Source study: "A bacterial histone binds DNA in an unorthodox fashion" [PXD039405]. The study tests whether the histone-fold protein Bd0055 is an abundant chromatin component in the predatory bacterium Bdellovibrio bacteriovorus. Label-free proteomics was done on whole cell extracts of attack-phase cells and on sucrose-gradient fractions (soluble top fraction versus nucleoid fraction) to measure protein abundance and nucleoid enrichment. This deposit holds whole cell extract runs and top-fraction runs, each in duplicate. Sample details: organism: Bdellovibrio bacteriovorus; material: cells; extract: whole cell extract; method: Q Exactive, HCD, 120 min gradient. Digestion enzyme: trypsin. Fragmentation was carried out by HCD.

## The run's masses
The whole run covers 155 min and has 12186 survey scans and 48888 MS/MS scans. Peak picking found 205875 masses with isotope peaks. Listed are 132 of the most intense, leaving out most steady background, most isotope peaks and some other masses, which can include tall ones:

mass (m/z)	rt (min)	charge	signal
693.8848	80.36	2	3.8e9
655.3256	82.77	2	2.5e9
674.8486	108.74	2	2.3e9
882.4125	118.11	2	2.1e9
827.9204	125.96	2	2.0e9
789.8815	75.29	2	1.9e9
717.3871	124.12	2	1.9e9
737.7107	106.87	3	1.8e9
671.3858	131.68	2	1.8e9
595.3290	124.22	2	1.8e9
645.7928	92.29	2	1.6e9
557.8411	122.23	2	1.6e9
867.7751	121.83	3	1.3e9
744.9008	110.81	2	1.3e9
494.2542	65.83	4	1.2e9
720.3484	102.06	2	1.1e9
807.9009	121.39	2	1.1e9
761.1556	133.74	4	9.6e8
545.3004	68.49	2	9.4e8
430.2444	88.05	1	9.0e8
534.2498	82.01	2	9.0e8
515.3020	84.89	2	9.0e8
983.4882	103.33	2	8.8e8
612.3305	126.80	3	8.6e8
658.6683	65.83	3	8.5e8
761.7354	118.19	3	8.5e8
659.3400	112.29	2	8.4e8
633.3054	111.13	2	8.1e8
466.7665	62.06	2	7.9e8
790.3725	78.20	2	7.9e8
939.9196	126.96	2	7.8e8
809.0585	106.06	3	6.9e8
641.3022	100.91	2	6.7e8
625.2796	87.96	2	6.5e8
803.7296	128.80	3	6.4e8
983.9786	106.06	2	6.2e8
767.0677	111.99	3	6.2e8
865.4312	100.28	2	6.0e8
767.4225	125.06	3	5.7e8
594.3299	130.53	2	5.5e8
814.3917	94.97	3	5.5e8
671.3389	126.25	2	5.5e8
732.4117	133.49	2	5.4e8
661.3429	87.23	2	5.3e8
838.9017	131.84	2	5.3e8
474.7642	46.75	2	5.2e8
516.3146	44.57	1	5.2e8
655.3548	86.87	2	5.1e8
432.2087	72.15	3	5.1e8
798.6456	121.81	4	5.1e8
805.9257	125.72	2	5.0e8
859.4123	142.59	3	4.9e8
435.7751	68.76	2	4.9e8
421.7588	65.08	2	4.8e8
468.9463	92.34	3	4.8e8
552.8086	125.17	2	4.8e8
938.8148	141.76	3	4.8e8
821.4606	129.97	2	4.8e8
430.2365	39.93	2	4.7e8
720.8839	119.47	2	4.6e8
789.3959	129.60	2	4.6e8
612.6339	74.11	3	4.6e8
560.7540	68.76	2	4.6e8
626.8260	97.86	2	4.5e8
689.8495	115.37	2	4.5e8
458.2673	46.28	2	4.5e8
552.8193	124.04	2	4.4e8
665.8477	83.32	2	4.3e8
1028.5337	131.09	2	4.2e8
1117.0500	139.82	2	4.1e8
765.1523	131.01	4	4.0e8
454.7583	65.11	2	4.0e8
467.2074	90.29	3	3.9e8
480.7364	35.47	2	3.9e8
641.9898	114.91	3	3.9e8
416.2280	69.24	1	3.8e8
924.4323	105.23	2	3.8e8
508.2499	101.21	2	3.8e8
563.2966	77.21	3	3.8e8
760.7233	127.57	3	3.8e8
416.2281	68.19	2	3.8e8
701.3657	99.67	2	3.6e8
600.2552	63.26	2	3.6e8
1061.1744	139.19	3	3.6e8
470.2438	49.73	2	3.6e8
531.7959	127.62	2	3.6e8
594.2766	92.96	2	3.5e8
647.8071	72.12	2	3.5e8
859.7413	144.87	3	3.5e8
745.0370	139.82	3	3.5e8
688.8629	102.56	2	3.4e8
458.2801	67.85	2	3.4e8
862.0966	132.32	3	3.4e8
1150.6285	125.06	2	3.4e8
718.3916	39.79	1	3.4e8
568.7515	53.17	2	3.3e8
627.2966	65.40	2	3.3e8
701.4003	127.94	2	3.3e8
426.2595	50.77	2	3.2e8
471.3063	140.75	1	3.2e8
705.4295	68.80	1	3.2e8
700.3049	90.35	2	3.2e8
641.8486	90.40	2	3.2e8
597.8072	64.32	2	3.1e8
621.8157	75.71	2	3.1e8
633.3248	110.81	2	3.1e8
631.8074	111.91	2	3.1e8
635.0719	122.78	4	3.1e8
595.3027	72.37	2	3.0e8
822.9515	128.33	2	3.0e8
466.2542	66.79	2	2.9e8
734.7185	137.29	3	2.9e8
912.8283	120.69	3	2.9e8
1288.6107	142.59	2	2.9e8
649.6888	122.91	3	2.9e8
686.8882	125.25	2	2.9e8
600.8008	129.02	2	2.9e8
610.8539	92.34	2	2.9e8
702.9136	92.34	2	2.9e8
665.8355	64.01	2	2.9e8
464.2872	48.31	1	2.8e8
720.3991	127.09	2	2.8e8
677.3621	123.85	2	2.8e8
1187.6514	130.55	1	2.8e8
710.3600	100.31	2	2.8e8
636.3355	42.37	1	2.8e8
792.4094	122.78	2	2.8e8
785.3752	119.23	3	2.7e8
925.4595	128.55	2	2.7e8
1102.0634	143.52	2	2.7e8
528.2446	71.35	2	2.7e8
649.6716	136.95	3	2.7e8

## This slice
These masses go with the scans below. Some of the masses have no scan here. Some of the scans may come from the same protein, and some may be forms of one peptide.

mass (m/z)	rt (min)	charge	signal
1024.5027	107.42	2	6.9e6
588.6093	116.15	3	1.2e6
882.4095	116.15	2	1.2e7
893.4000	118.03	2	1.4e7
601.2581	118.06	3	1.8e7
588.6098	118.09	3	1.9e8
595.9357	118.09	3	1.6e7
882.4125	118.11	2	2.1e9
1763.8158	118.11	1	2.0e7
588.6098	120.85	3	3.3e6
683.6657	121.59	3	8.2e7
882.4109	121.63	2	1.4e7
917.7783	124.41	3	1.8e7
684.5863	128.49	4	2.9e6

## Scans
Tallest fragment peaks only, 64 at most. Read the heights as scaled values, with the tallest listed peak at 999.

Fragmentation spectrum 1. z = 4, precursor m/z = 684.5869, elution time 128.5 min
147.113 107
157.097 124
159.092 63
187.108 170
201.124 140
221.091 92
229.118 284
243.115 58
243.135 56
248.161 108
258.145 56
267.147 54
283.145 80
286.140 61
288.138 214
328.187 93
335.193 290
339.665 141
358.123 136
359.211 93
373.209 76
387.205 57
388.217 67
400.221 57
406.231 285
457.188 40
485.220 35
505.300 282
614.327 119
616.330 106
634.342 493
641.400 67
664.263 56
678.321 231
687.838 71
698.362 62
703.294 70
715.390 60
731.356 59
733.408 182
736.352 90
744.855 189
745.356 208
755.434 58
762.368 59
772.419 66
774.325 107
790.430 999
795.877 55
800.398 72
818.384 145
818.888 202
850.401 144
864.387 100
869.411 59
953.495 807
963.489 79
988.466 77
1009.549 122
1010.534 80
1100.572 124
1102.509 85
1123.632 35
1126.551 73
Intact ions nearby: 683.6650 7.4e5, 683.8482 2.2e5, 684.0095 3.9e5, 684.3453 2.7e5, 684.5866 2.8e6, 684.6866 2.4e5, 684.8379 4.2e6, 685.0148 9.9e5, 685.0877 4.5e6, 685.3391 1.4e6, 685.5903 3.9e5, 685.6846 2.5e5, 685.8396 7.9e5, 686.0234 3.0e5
Marked peaks:
- 147.113: y_1 +K
- 248.161: y_2 +T
- 335.193: y_3 +S
- 406.231: y_4 +A
- 505.300: y_5 +V
- 634.342: y_6 +E
- 733.408: y_7 +V
- 790.430: y_8 +G
- 953.495: y_9 +Y
- 1100.572: y_10 +F
- 157.097: b_2 +VG
- 288.138: b_3 +M
- 387.205: b_4 +V
- 687.838: b_13^2
- 744.855: b_14^2 +N
- 818.384: b_15^2 +F
- 388.217: y_4-H2O
- 616.330: y_6-H2O
- 772.419: y_8-H2O
- 359.211: a_4
- 201.124: internal VE-CO
- 221.091: internal YG
- 229.118: internal VE
- 258.145: internal AK(cm)
- 286.140: internal GVE
- 328.187: internal VEV
- 400.221: internal NTLA
- 745.356: b_14^2 M+1
- 818.888: b_15^2 M+1
Hits:
#1 VGMVNTLAK(cm)SEEGNFFYGVEVASTK [0.65]
From: Major outer membrane protein (Bd0427, Q6MQN4), if the peptide is right

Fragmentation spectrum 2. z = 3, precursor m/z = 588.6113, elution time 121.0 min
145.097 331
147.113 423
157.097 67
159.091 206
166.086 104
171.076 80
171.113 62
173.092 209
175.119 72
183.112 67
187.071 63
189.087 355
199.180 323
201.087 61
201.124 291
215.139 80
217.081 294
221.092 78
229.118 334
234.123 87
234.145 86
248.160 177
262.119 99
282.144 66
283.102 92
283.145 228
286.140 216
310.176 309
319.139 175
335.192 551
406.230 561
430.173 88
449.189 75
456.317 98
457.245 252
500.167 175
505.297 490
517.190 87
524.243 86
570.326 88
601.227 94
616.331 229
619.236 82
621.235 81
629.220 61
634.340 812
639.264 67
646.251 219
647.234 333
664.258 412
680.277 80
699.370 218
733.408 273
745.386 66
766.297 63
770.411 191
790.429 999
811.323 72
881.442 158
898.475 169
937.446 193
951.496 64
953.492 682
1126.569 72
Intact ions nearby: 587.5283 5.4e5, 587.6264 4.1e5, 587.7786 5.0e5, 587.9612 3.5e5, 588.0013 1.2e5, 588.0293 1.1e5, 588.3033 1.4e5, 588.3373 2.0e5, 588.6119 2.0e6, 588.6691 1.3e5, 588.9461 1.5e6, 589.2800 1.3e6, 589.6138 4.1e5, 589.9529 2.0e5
Marked peaks:
- 147.113: y_1 +K
- 248.160: y_2 +T
- 335.192: y_3 +S
- 406.230: y_4 +A
- 505.297: y_5 +V
- 634.340: y_6 +E
- 733.408: y_7 +V
- 790.429: y_8 +G
- 953.492: y_9 +Y
- 217.081: b_2 +SE
- 517.190: b_5 +EGN
- 664.258: b_6 +F
- 811.323: b_7 +F
- 616.331: y_6-H2O
- 500.167: b_5-NH3
- 646.251: b_6-H2O
- 647.234: b_6-NH3
- 189.087: a_2
- 157.097: internal GV
- 171.113: internal VA
- 187.071: internal EG
- 201.124: internal VE-CO
- 221.092: internal YG
- 229.118: internal VE
- 234.123: internal NF-CO
- 262.119: internal NF
- 286.140: internal GVE
- 319.139: internal GNF
Hits:
#1 SEEGNFFYGVEVASTK [0.99]
From: Major outer membrane protein (Bd0427, Q6MQN4)

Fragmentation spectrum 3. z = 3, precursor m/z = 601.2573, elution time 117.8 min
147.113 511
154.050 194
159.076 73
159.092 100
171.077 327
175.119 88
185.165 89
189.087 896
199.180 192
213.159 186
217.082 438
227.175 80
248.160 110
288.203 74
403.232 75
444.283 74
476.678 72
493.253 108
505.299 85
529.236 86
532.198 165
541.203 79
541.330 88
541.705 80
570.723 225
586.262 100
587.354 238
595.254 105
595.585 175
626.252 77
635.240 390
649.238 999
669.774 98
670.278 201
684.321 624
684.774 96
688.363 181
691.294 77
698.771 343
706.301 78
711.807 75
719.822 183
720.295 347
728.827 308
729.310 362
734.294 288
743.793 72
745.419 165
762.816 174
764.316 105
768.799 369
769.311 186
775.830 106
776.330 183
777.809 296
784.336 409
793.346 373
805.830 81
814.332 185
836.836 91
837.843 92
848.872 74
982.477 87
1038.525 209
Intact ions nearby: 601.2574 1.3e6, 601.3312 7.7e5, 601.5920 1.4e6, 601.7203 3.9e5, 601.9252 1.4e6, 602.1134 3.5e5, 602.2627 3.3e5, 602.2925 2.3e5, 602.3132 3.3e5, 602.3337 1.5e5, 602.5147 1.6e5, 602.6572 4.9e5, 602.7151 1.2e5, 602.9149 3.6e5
Marked peaks: no assignments
Hits: no confident match

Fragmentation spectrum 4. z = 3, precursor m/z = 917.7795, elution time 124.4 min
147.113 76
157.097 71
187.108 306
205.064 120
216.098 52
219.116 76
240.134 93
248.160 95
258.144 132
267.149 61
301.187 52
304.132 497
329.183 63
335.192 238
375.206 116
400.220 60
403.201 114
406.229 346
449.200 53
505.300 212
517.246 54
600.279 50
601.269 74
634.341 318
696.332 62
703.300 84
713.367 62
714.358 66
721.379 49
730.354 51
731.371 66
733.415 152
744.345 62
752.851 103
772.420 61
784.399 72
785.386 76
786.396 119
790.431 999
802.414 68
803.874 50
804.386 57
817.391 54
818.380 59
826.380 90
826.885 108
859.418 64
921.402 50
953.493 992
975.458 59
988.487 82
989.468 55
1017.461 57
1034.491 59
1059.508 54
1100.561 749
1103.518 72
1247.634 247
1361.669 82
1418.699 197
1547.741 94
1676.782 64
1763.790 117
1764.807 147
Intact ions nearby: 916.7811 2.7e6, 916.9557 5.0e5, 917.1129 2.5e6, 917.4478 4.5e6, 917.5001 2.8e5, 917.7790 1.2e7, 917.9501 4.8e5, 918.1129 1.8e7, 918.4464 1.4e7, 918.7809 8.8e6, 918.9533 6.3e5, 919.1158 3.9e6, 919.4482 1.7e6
Compared with scan 2, the neutral mass is about 987.50 Da heavier. Shared peaks include that scan's y_2, y_3, y_4, y_5, y_6, y_7, y_8 and y_9.
Marked peaks:
- 147.113: y_1 +K
- 248.160: y_2 +T
- 335.192: y_3 +S
- 406.229: y_4 +A
- 505.300: y_5 +V
- 634.341: y_6 +E
- 733.415: y_7 +V
- 790.431: y_8 +G
- 953.493: y_9 +Y
- 1100.561: y_10 +F
- 1247.634: y_11 +F
- 1361.669: y_12 +N
- 1418.699: y_13 +G
- 1547.741: y_14 +E
- 1676.782: y_15 +E
- 975.458: y_17^2 +K(cm)S
- 157.097: b_2 +VG
- 304.132: b_3 +M(ox)
- 403.201: b_4 +V
- 517.246: b_5 +N
- 731.371: b_7 +TL
- 802.414: b_8 +A
- 752.851: b_14^2
- 826.380: b_15^2 +F
- 772.420: y_8-H2O
- 240.134: b_3-CH4SO
- 600.279: b_6-H2O
- 601.269: b_6-NH3
- 713.367: b_7-H2O
- 784.399: b_8-H2O
- 785.386: b_8-NH3
- 375.206: a_4
- 205.064: internal GM(ox)
- 216.098: internal NT
- 258.144: internal AK(cm)
- 329.183: internal NTL
- 400.220: internal NTLA
- 449.200: internal YGVE
- 826.885: b_15^2 M+1
Hits:
#1 VGM(ox)VNTLAK(cm)SEEGNFFYGVEVASTK [0.75]
From: Major outer membrane protein (Bd0427, Q6MQN4), if the peptide is right

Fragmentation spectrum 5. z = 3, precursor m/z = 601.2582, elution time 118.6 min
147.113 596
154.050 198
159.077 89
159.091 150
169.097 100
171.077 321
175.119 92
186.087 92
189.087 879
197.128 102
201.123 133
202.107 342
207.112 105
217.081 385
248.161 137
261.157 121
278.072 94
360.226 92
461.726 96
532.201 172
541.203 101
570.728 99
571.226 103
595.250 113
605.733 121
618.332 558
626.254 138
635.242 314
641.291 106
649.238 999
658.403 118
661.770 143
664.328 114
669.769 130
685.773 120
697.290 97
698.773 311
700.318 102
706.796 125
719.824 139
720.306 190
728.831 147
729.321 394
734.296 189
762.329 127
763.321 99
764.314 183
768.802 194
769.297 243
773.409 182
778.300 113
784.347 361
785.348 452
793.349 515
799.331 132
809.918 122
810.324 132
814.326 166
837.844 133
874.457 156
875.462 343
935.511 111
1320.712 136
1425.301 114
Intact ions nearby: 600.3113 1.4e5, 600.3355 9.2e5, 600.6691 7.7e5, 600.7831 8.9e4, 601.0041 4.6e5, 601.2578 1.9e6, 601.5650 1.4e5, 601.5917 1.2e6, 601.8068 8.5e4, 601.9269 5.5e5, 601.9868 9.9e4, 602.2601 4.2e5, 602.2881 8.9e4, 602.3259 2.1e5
Marked peaks: no assignments
Hits: no confident match

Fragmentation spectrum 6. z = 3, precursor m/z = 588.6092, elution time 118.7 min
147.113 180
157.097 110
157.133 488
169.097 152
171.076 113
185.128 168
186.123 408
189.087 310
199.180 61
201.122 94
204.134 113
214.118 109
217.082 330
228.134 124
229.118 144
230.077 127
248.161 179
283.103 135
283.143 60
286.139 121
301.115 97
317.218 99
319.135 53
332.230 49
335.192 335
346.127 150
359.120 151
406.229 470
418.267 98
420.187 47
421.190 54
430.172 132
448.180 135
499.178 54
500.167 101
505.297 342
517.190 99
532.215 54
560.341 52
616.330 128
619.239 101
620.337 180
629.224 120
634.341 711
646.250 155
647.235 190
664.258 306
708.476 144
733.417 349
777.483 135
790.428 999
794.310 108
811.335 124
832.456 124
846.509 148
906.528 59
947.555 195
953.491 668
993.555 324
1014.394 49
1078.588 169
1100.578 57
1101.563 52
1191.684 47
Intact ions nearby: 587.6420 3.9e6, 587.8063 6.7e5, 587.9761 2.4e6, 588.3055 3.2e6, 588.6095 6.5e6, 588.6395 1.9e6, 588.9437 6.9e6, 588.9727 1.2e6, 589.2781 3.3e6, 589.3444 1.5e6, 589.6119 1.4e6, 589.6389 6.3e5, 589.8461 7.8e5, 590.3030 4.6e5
The same precursor as scan 2, but 2 min earlier. The peaks in common include scan 2's y_2, y_3, y_4, y_5, y_6, y_7, y_8 and y_9.
Marked peaks:
- 147.113: y_1 +K
- 248.161: y_2 +T
- 335.192: y_3 +S
- 406.229: y_4 +A
- 505.297: y_5 +V
- 634.341: y_6 +E
- 733.417: y_7 +V
- 790.428: y_8 +G
- 953.491: y_9 +Y
- 1100.578: y_10 +F
- 217.082: b_2 +SE
- 346.127: b_3 +E
- 517.190: b_5 +GN
- 664.258: b_6 +F
- 811.335: b_7 +F
- 616.330: y_6-H2O
- 499.178: b_5-H2O
- 500.167: b_5-NH3
- 646.250: b_6-H2O
- 647.235: b_6-NH3
- 794.310: b_7-NH3
- 1014.394: b_9-NH3
- 189.087: a_2
- 157.097: internal GV
- 201.122: internal VE-CO
- 229.118: internal VE
- 283.103: internal EGN-H2O
- 286.139: internal GVE
- 301.115: internal EGN
- 448.180: internal EGNF
Hits:
#1 SEEGNFFYGVEVASTK [0.99]
From: Major outer membrane protein (Bd0427, Q6MQN4)

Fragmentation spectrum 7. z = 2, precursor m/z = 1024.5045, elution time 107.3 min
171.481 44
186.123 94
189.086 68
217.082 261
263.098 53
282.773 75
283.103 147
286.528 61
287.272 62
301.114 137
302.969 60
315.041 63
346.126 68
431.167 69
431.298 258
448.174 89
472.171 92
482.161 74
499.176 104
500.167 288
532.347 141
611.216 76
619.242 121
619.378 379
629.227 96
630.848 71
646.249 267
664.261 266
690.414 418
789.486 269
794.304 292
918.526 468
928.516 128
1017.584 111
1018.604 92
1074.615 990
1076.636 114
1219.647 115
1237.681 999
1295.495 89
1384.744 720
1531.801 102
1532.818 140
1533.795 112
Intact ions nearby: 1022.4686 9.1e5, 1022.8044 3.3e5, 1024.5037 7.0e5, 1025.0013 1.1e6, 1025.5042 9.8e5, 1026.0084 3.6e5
Relative to scan 2, the neutral mass is about 284.18 Da heavier. Recurring here: scan 2's b_2 and b_6. Moved by the same mass: that scan's y_1 to 431.298 (y_3 here), y_2 to 532.347 (y_4 here), y_3 to 619.378 (y_5 here), y_4 to 690.414 (y_6 here), y_5 to 789.486 (y_7 here).
Marked peaks:
- 431.298: y_3 +K(cam)VK
- 532.347: y_4 +T
- 619.378: y_5 +S
- 690.414: y_6 +A
- 789.486: y_7 +V
- 918.526: y_8 +E
- 1017.584: y_9 +V
- 1074.615: y_10 +G
- 1237.681: y_11 +Y
- 1384.744: y_12 +F
- 1531.801: y_13 +F
- 217.082: b_2 +SE
- 346.126: b_3 +E
- 664.261: b_6 +GNF
- 499.176: b_5-H2O
- 500.167: b_5-NH3
- 646.249: b_6-H2O
- 794.304: b_7-NH3
- 189.086: a_2
- 283.103: internal EGN-H2O
- 301.114: internal EGN
- 1532.818: y_13 M+1
Hits:
#1 SEEGNFFYGVEVASTK(cam)VK [0.60]
#2 SEEGNFFYGVEVASTKVK(cam) [0.10]
Localization is not certain.
From: Major outer membrane protein (Bd0427, Q6MQN4), if the peptide is right

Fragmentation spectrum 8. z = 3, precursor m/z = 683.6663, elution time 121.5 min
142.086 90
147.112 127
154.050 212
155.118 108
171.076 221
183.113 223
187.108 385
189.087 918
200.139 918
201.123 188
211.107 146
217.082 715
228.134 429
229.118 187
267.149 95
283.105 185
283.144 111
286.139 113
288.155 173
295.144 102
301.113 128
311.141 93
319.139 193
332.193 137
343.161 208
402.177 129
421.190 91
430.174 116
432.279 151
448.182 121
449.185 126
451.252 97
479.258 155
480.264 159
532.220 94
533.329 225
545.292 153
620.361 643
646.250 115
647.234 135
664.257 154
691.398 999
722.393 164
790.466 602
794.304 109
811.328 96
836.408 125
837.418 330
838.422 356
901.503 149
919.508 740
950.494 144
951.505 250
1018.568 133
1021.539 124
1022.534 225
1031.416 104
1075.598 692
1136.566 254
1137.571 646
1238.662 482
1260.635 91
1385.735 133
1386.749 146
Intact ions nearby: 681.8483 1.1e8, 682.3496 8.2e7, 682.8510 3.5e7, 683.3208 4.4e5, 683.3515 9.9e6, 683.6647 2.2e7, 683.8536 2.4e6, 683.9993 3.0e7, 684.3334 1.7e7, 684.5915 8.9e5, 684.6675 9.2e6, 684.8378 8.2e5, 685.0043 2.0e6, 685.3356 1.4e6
Relative to scan 2, the neutral mass is about 285.16 Da heavier. Shared peaks include that scan's b_2, b_6, b_7 and y_1. Moved by the same mass: that scan's y_2 to 533.329 (y_4 here), y_3 to 620.361 (y_5 here), y_4 to 691.398 (y_6 here), y_5 to 790.466 (y_7 here), y_6 to 919.508 (y_8 here).
Marked peaks:
- 147.112: y_1 +K
- 432.279: y_3 +K(cm)V
- 533.329: y_4 +T
- 620.361: y_5 +S
- 691.398: y_6 +A
- 790.466: y_7 +V
- 919.508: y_8 +E
- 1018.568: y_9 +V
- 1075.598: y_10 +G
- 1238.662: y_11 +Y
- 1385.735: y_12 +F
- 217.082: b_2 +SE
- 664.257: b_6
- 811.328: b_7 +F
- 1031.416: b_9 +YG
- 901.503: y_8-H2O
- 451.252: y_8-H2O^2
- 646.250: b_6-H2O
- 647.234: b_6-NH3
- 794.304: b_7-NH3
- 189.087: a_2
- 201.123: internal VE-CO
- 211.107: internal VE-H2O
- 229.118: internal VE
- 267.149: internal FF-CO
- 283.105: internal EGN-H2O
- 283.144: internal FY-CO
- 286.139: internal GVE
- 288.155: internal TK(cm)
- 295.144: internal FF
- 301.113: internal EGN
- 311.141: internal FY
- 319.139: internal GNF
- 448.182: internal EGNF
- 1386.749: y_12 M+1
Hits:
#1 SEEGNFFYGVEVASTK(cm)VK [0.70]
From: Major outer membrane protein (Bd0427, Q6MQN4), if the peptide is right

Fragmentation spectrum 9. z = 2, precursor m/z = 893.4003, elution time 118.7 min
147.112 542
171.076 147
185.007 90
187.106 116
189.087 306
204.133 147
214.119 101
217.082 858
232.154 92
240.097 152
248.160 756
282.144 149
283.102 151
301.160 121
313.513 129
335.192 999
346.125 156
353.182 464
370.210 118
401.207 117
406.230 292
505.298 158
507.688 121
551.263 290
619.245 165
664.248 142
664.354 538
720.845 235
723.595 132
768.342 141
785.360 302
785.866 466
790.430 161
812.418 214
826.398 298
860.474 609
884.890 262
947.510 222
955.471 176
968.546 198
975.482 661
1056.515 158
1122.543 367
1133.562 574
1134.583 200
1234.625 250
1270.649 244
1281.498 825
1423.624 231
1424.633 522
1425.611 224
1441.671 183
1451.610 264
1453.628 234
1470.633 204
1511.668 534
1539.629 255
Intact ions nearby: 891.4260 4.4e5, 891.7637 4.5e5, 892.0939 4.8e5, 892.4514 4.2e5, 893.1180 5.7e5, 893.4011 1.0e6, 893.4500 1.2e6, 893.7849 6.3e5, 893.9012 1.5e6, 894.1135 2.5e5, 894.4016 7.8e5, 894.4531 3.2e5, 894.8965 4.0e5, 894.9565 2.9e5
Compared with scan 2, this peptide measures about 21.97 Da heavier. Shared peaks include that scan's b_2, b_6, y_1, y_2, y_3, y_4 and y_5. Shifted by that mass: scan 2's y_8 to 812.418, y_9 to 975.482.
Marked peaks:
- 147.112: y_1 +K
- 248.160: y_2 +T
- 335.192: y_3 +S
- 406.230: y_4 +A
- 505.298: y_5 +V
- 812.418: y_8 +GVE(na)
- 975.482: y_9 +Y
- 1122.543: y_10 +F
- 720.845: y_13^2 +GNF
- 785.360: y_14^2 +E
- 217.082: b_2 +SE
- 346.125: b_3 +E
- 664.248: b_6 +GNF
- 1281.498: b_11
- 1451.610: b_13 +VA
- 189.087: a_2
- 884.890: p-NH3^2
- 785.866: y_14^2 M+1
Hits:
#1 SEEGNFFYGVEVASTK and a sodium ion in place of a proton (+21.982 Da), position not fixed by the fragments [0.90]
From: Major outer membrane protein (Bd0427, Q6MQN4)

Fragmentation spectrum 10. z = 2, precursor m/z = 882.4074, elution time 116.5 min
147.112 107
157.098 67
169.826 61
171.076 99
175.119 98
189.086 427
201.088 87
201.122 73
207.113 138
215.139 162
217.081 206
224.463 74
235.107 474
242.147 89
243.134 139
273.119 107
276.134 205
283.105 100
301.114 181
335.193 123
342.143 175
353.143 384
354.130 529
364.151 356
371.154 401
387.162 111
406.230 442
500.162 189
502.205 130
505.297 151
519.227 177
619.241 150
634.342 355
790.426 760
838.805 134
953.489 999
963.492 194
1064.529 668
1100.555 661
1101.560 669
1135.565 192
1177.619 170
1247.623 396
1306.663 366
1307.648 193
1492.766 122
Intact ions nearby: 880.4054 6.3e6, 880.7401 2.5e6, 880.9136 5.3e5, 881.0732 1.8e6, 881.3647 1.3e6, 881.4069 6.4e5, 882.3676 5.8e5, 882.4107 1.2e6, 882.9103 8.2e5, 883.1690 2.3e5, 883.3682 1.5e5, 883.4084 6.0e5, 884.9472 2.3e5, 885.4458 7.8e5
Same neutral mass as scan 6, in a different charge state, but 2 min earlier. Shared peaks include that scan's y_1, y_3, y_4, y_5, y_6, y_8, y_9 and y_10.
Marked peaks:
- 147.112: y_1 +K
- 335.193: y_3 +ST
- 406.230: y_4 +A
- 505.297: y_5 +V
- 634.342: y_6 +E
- 790.426: y_8 +GV
- 953.489: y_9 +Y
- 1100.555: y_10 +F
- 1247.623: y_11 +F
- 217.081: b_2 +SE
- 500.162: b_5-NH3
- 189.086: a_2
- 283.105: internal EGN-H2O
- 301.114: internal EGN
- 1101.560: y_10 M+1
Hits:
#1 SEEGNFFYGVEVASTK [0.99]
From: Major outer membrane protein (Bd0427, Q6MQN4)

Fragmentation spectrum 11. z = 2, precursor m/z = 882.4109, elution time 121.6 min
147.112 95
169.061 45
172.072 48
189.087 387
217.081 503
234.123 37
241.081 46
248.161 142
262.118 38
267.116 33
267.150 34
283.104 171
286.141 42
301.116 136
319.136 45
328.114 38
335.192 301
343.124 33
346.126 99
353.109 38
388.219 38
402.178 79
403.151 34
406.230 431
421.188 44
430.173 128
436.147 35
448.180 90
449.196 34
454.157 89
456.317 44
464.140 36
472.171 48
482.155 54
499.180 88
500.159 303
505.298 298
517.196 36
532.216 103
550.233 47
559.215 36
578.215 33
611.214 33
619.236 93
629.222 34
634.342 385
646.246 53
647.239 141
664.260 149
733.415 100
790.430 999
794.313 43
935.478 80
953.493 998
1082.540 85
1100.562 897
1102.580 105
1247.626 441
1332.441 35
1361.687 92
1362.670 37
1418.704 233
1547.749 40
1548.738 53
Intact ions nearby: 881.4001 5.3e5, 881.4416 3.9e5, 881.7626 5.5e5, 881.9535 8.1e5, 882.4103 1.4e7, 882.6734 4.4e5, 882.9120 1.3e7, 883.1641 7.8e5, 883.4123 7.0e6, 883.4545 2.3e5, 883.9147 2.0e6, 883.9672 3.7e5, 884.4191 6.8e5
The same neutral mass as scan 6, in a different charge state, but 3 min later. Recurring here: that scan's y_3, y_4, y_5, y_6, y_7, y_8, y_9 and y_10.
Marked peaks:
- 147.112: y_1 +K
- 248.161: y_2 +T
- 335.192: y_3 +S
- 406.230: y_4 +A
- 505.298: y_5 +V
- 634.342: y_6 +E
- 733.415: y_7 +V
- 790.430: y_8 +G
- 953.493: y_9 +Y
- 1100.562: y_10 +F
- 1247.626: y_11 +F
- 1361.687: y_12 +N
- 1418.704: y_13 +G
- 1547.749: y_14 +E
- 217.081: b_2 +SE
- 346.126: b_3 +E
- 403.151: b_4 +G
- 517.196: b_5 +N
- 664.260: b_6 +F
- 388.219: y_4-H2O
- 935.478: y_9-H2O
- 1082.540: y_10-H2O
- 328.114: b_3-H2O
- 499.180: b_5-H2O
- 500.159: b_5-NH3
- 646.246: b_6-H2O
- 647.239: b_6-NH3
- 794.313: b_7-NH3
- 189.087: a_2
- 172.072: internal GN
- 234.123: internal NF-CO
- 262.118: internal NF
- 283.104: internal EGN-H2O
- 286.141: internal GVE
- 301.116: internal EGN
- 448.180: internal EGNF
Hits:
#1 SEEGNFFYGVEVASTK [0.99]
From: Major outer membrane protein (Bd0427, Q6MQN4)

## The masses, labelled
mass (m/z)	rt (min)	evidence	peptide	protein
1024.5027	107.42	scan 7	SEEGNFFYGVEVASTK(cam)VK (uncertain)	Major outer membrane protein (Q6MQN4), if the peptide is right
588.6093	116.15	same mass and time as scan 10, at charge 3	SEEGNFFYGVEVASTK	Major outer membrane protein (Q6MQN4)
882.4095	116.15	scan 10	SEEGNFFYGVEVASTK	Major outer membrane protein (Q6MQN4)
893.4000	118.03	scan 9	SEEGNFFYGVEVASTK, carrying a sodium ion in place of a proton (+21.982 Da) at an undetermined site	Major outer membrane protein (Q6MQN4)
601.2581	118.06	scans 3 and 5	unlabelled	-
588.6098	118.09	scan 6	SEEGNFFYGVEVASTK	Major outer membrane protein (Q6MQN4)
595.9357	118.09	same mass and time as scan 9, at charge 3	SEEGNFFYGVEVASTK plus a sodium ion in place of a proton (+21.982 Da), site not determined	Major outer membrane protein (Q6MQN4)
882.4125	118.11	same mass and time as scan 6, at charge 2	SEEGNFFYGVEVASTK	Major outer membrane protein (Q6MQN4)
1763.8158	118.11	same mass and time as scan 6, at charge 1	SEEGNFFYGVEVASTK	Major outer membrane protein (Q6MQN4)
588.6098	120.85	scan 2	SEEGNFFYGVEVASTK	Major outer membrane protein (Q6MQN4)
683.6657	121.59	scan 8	SEEGNFFYGVEVASTK(cm)VK (uncertain)	Major outer membrane protein (Q6MQN4), if the peptide is right
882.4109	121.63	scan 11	SEEGNFFYGVEVASTK	Major outer membrane protein (Q6MQN4)
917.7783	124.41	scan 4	VGM(ox)VNTLAK(cm)SEEGNFFYGVEVASTK (uncertain)	Major outer membrane protein (Q6MQN4), if the peptide is right
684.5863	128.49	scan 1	VGMVNTLAK(cm)SEEGNFFYGVEVASTK (uncertain)	Major outer membrane protein (Q6MQN4), if the peptide is right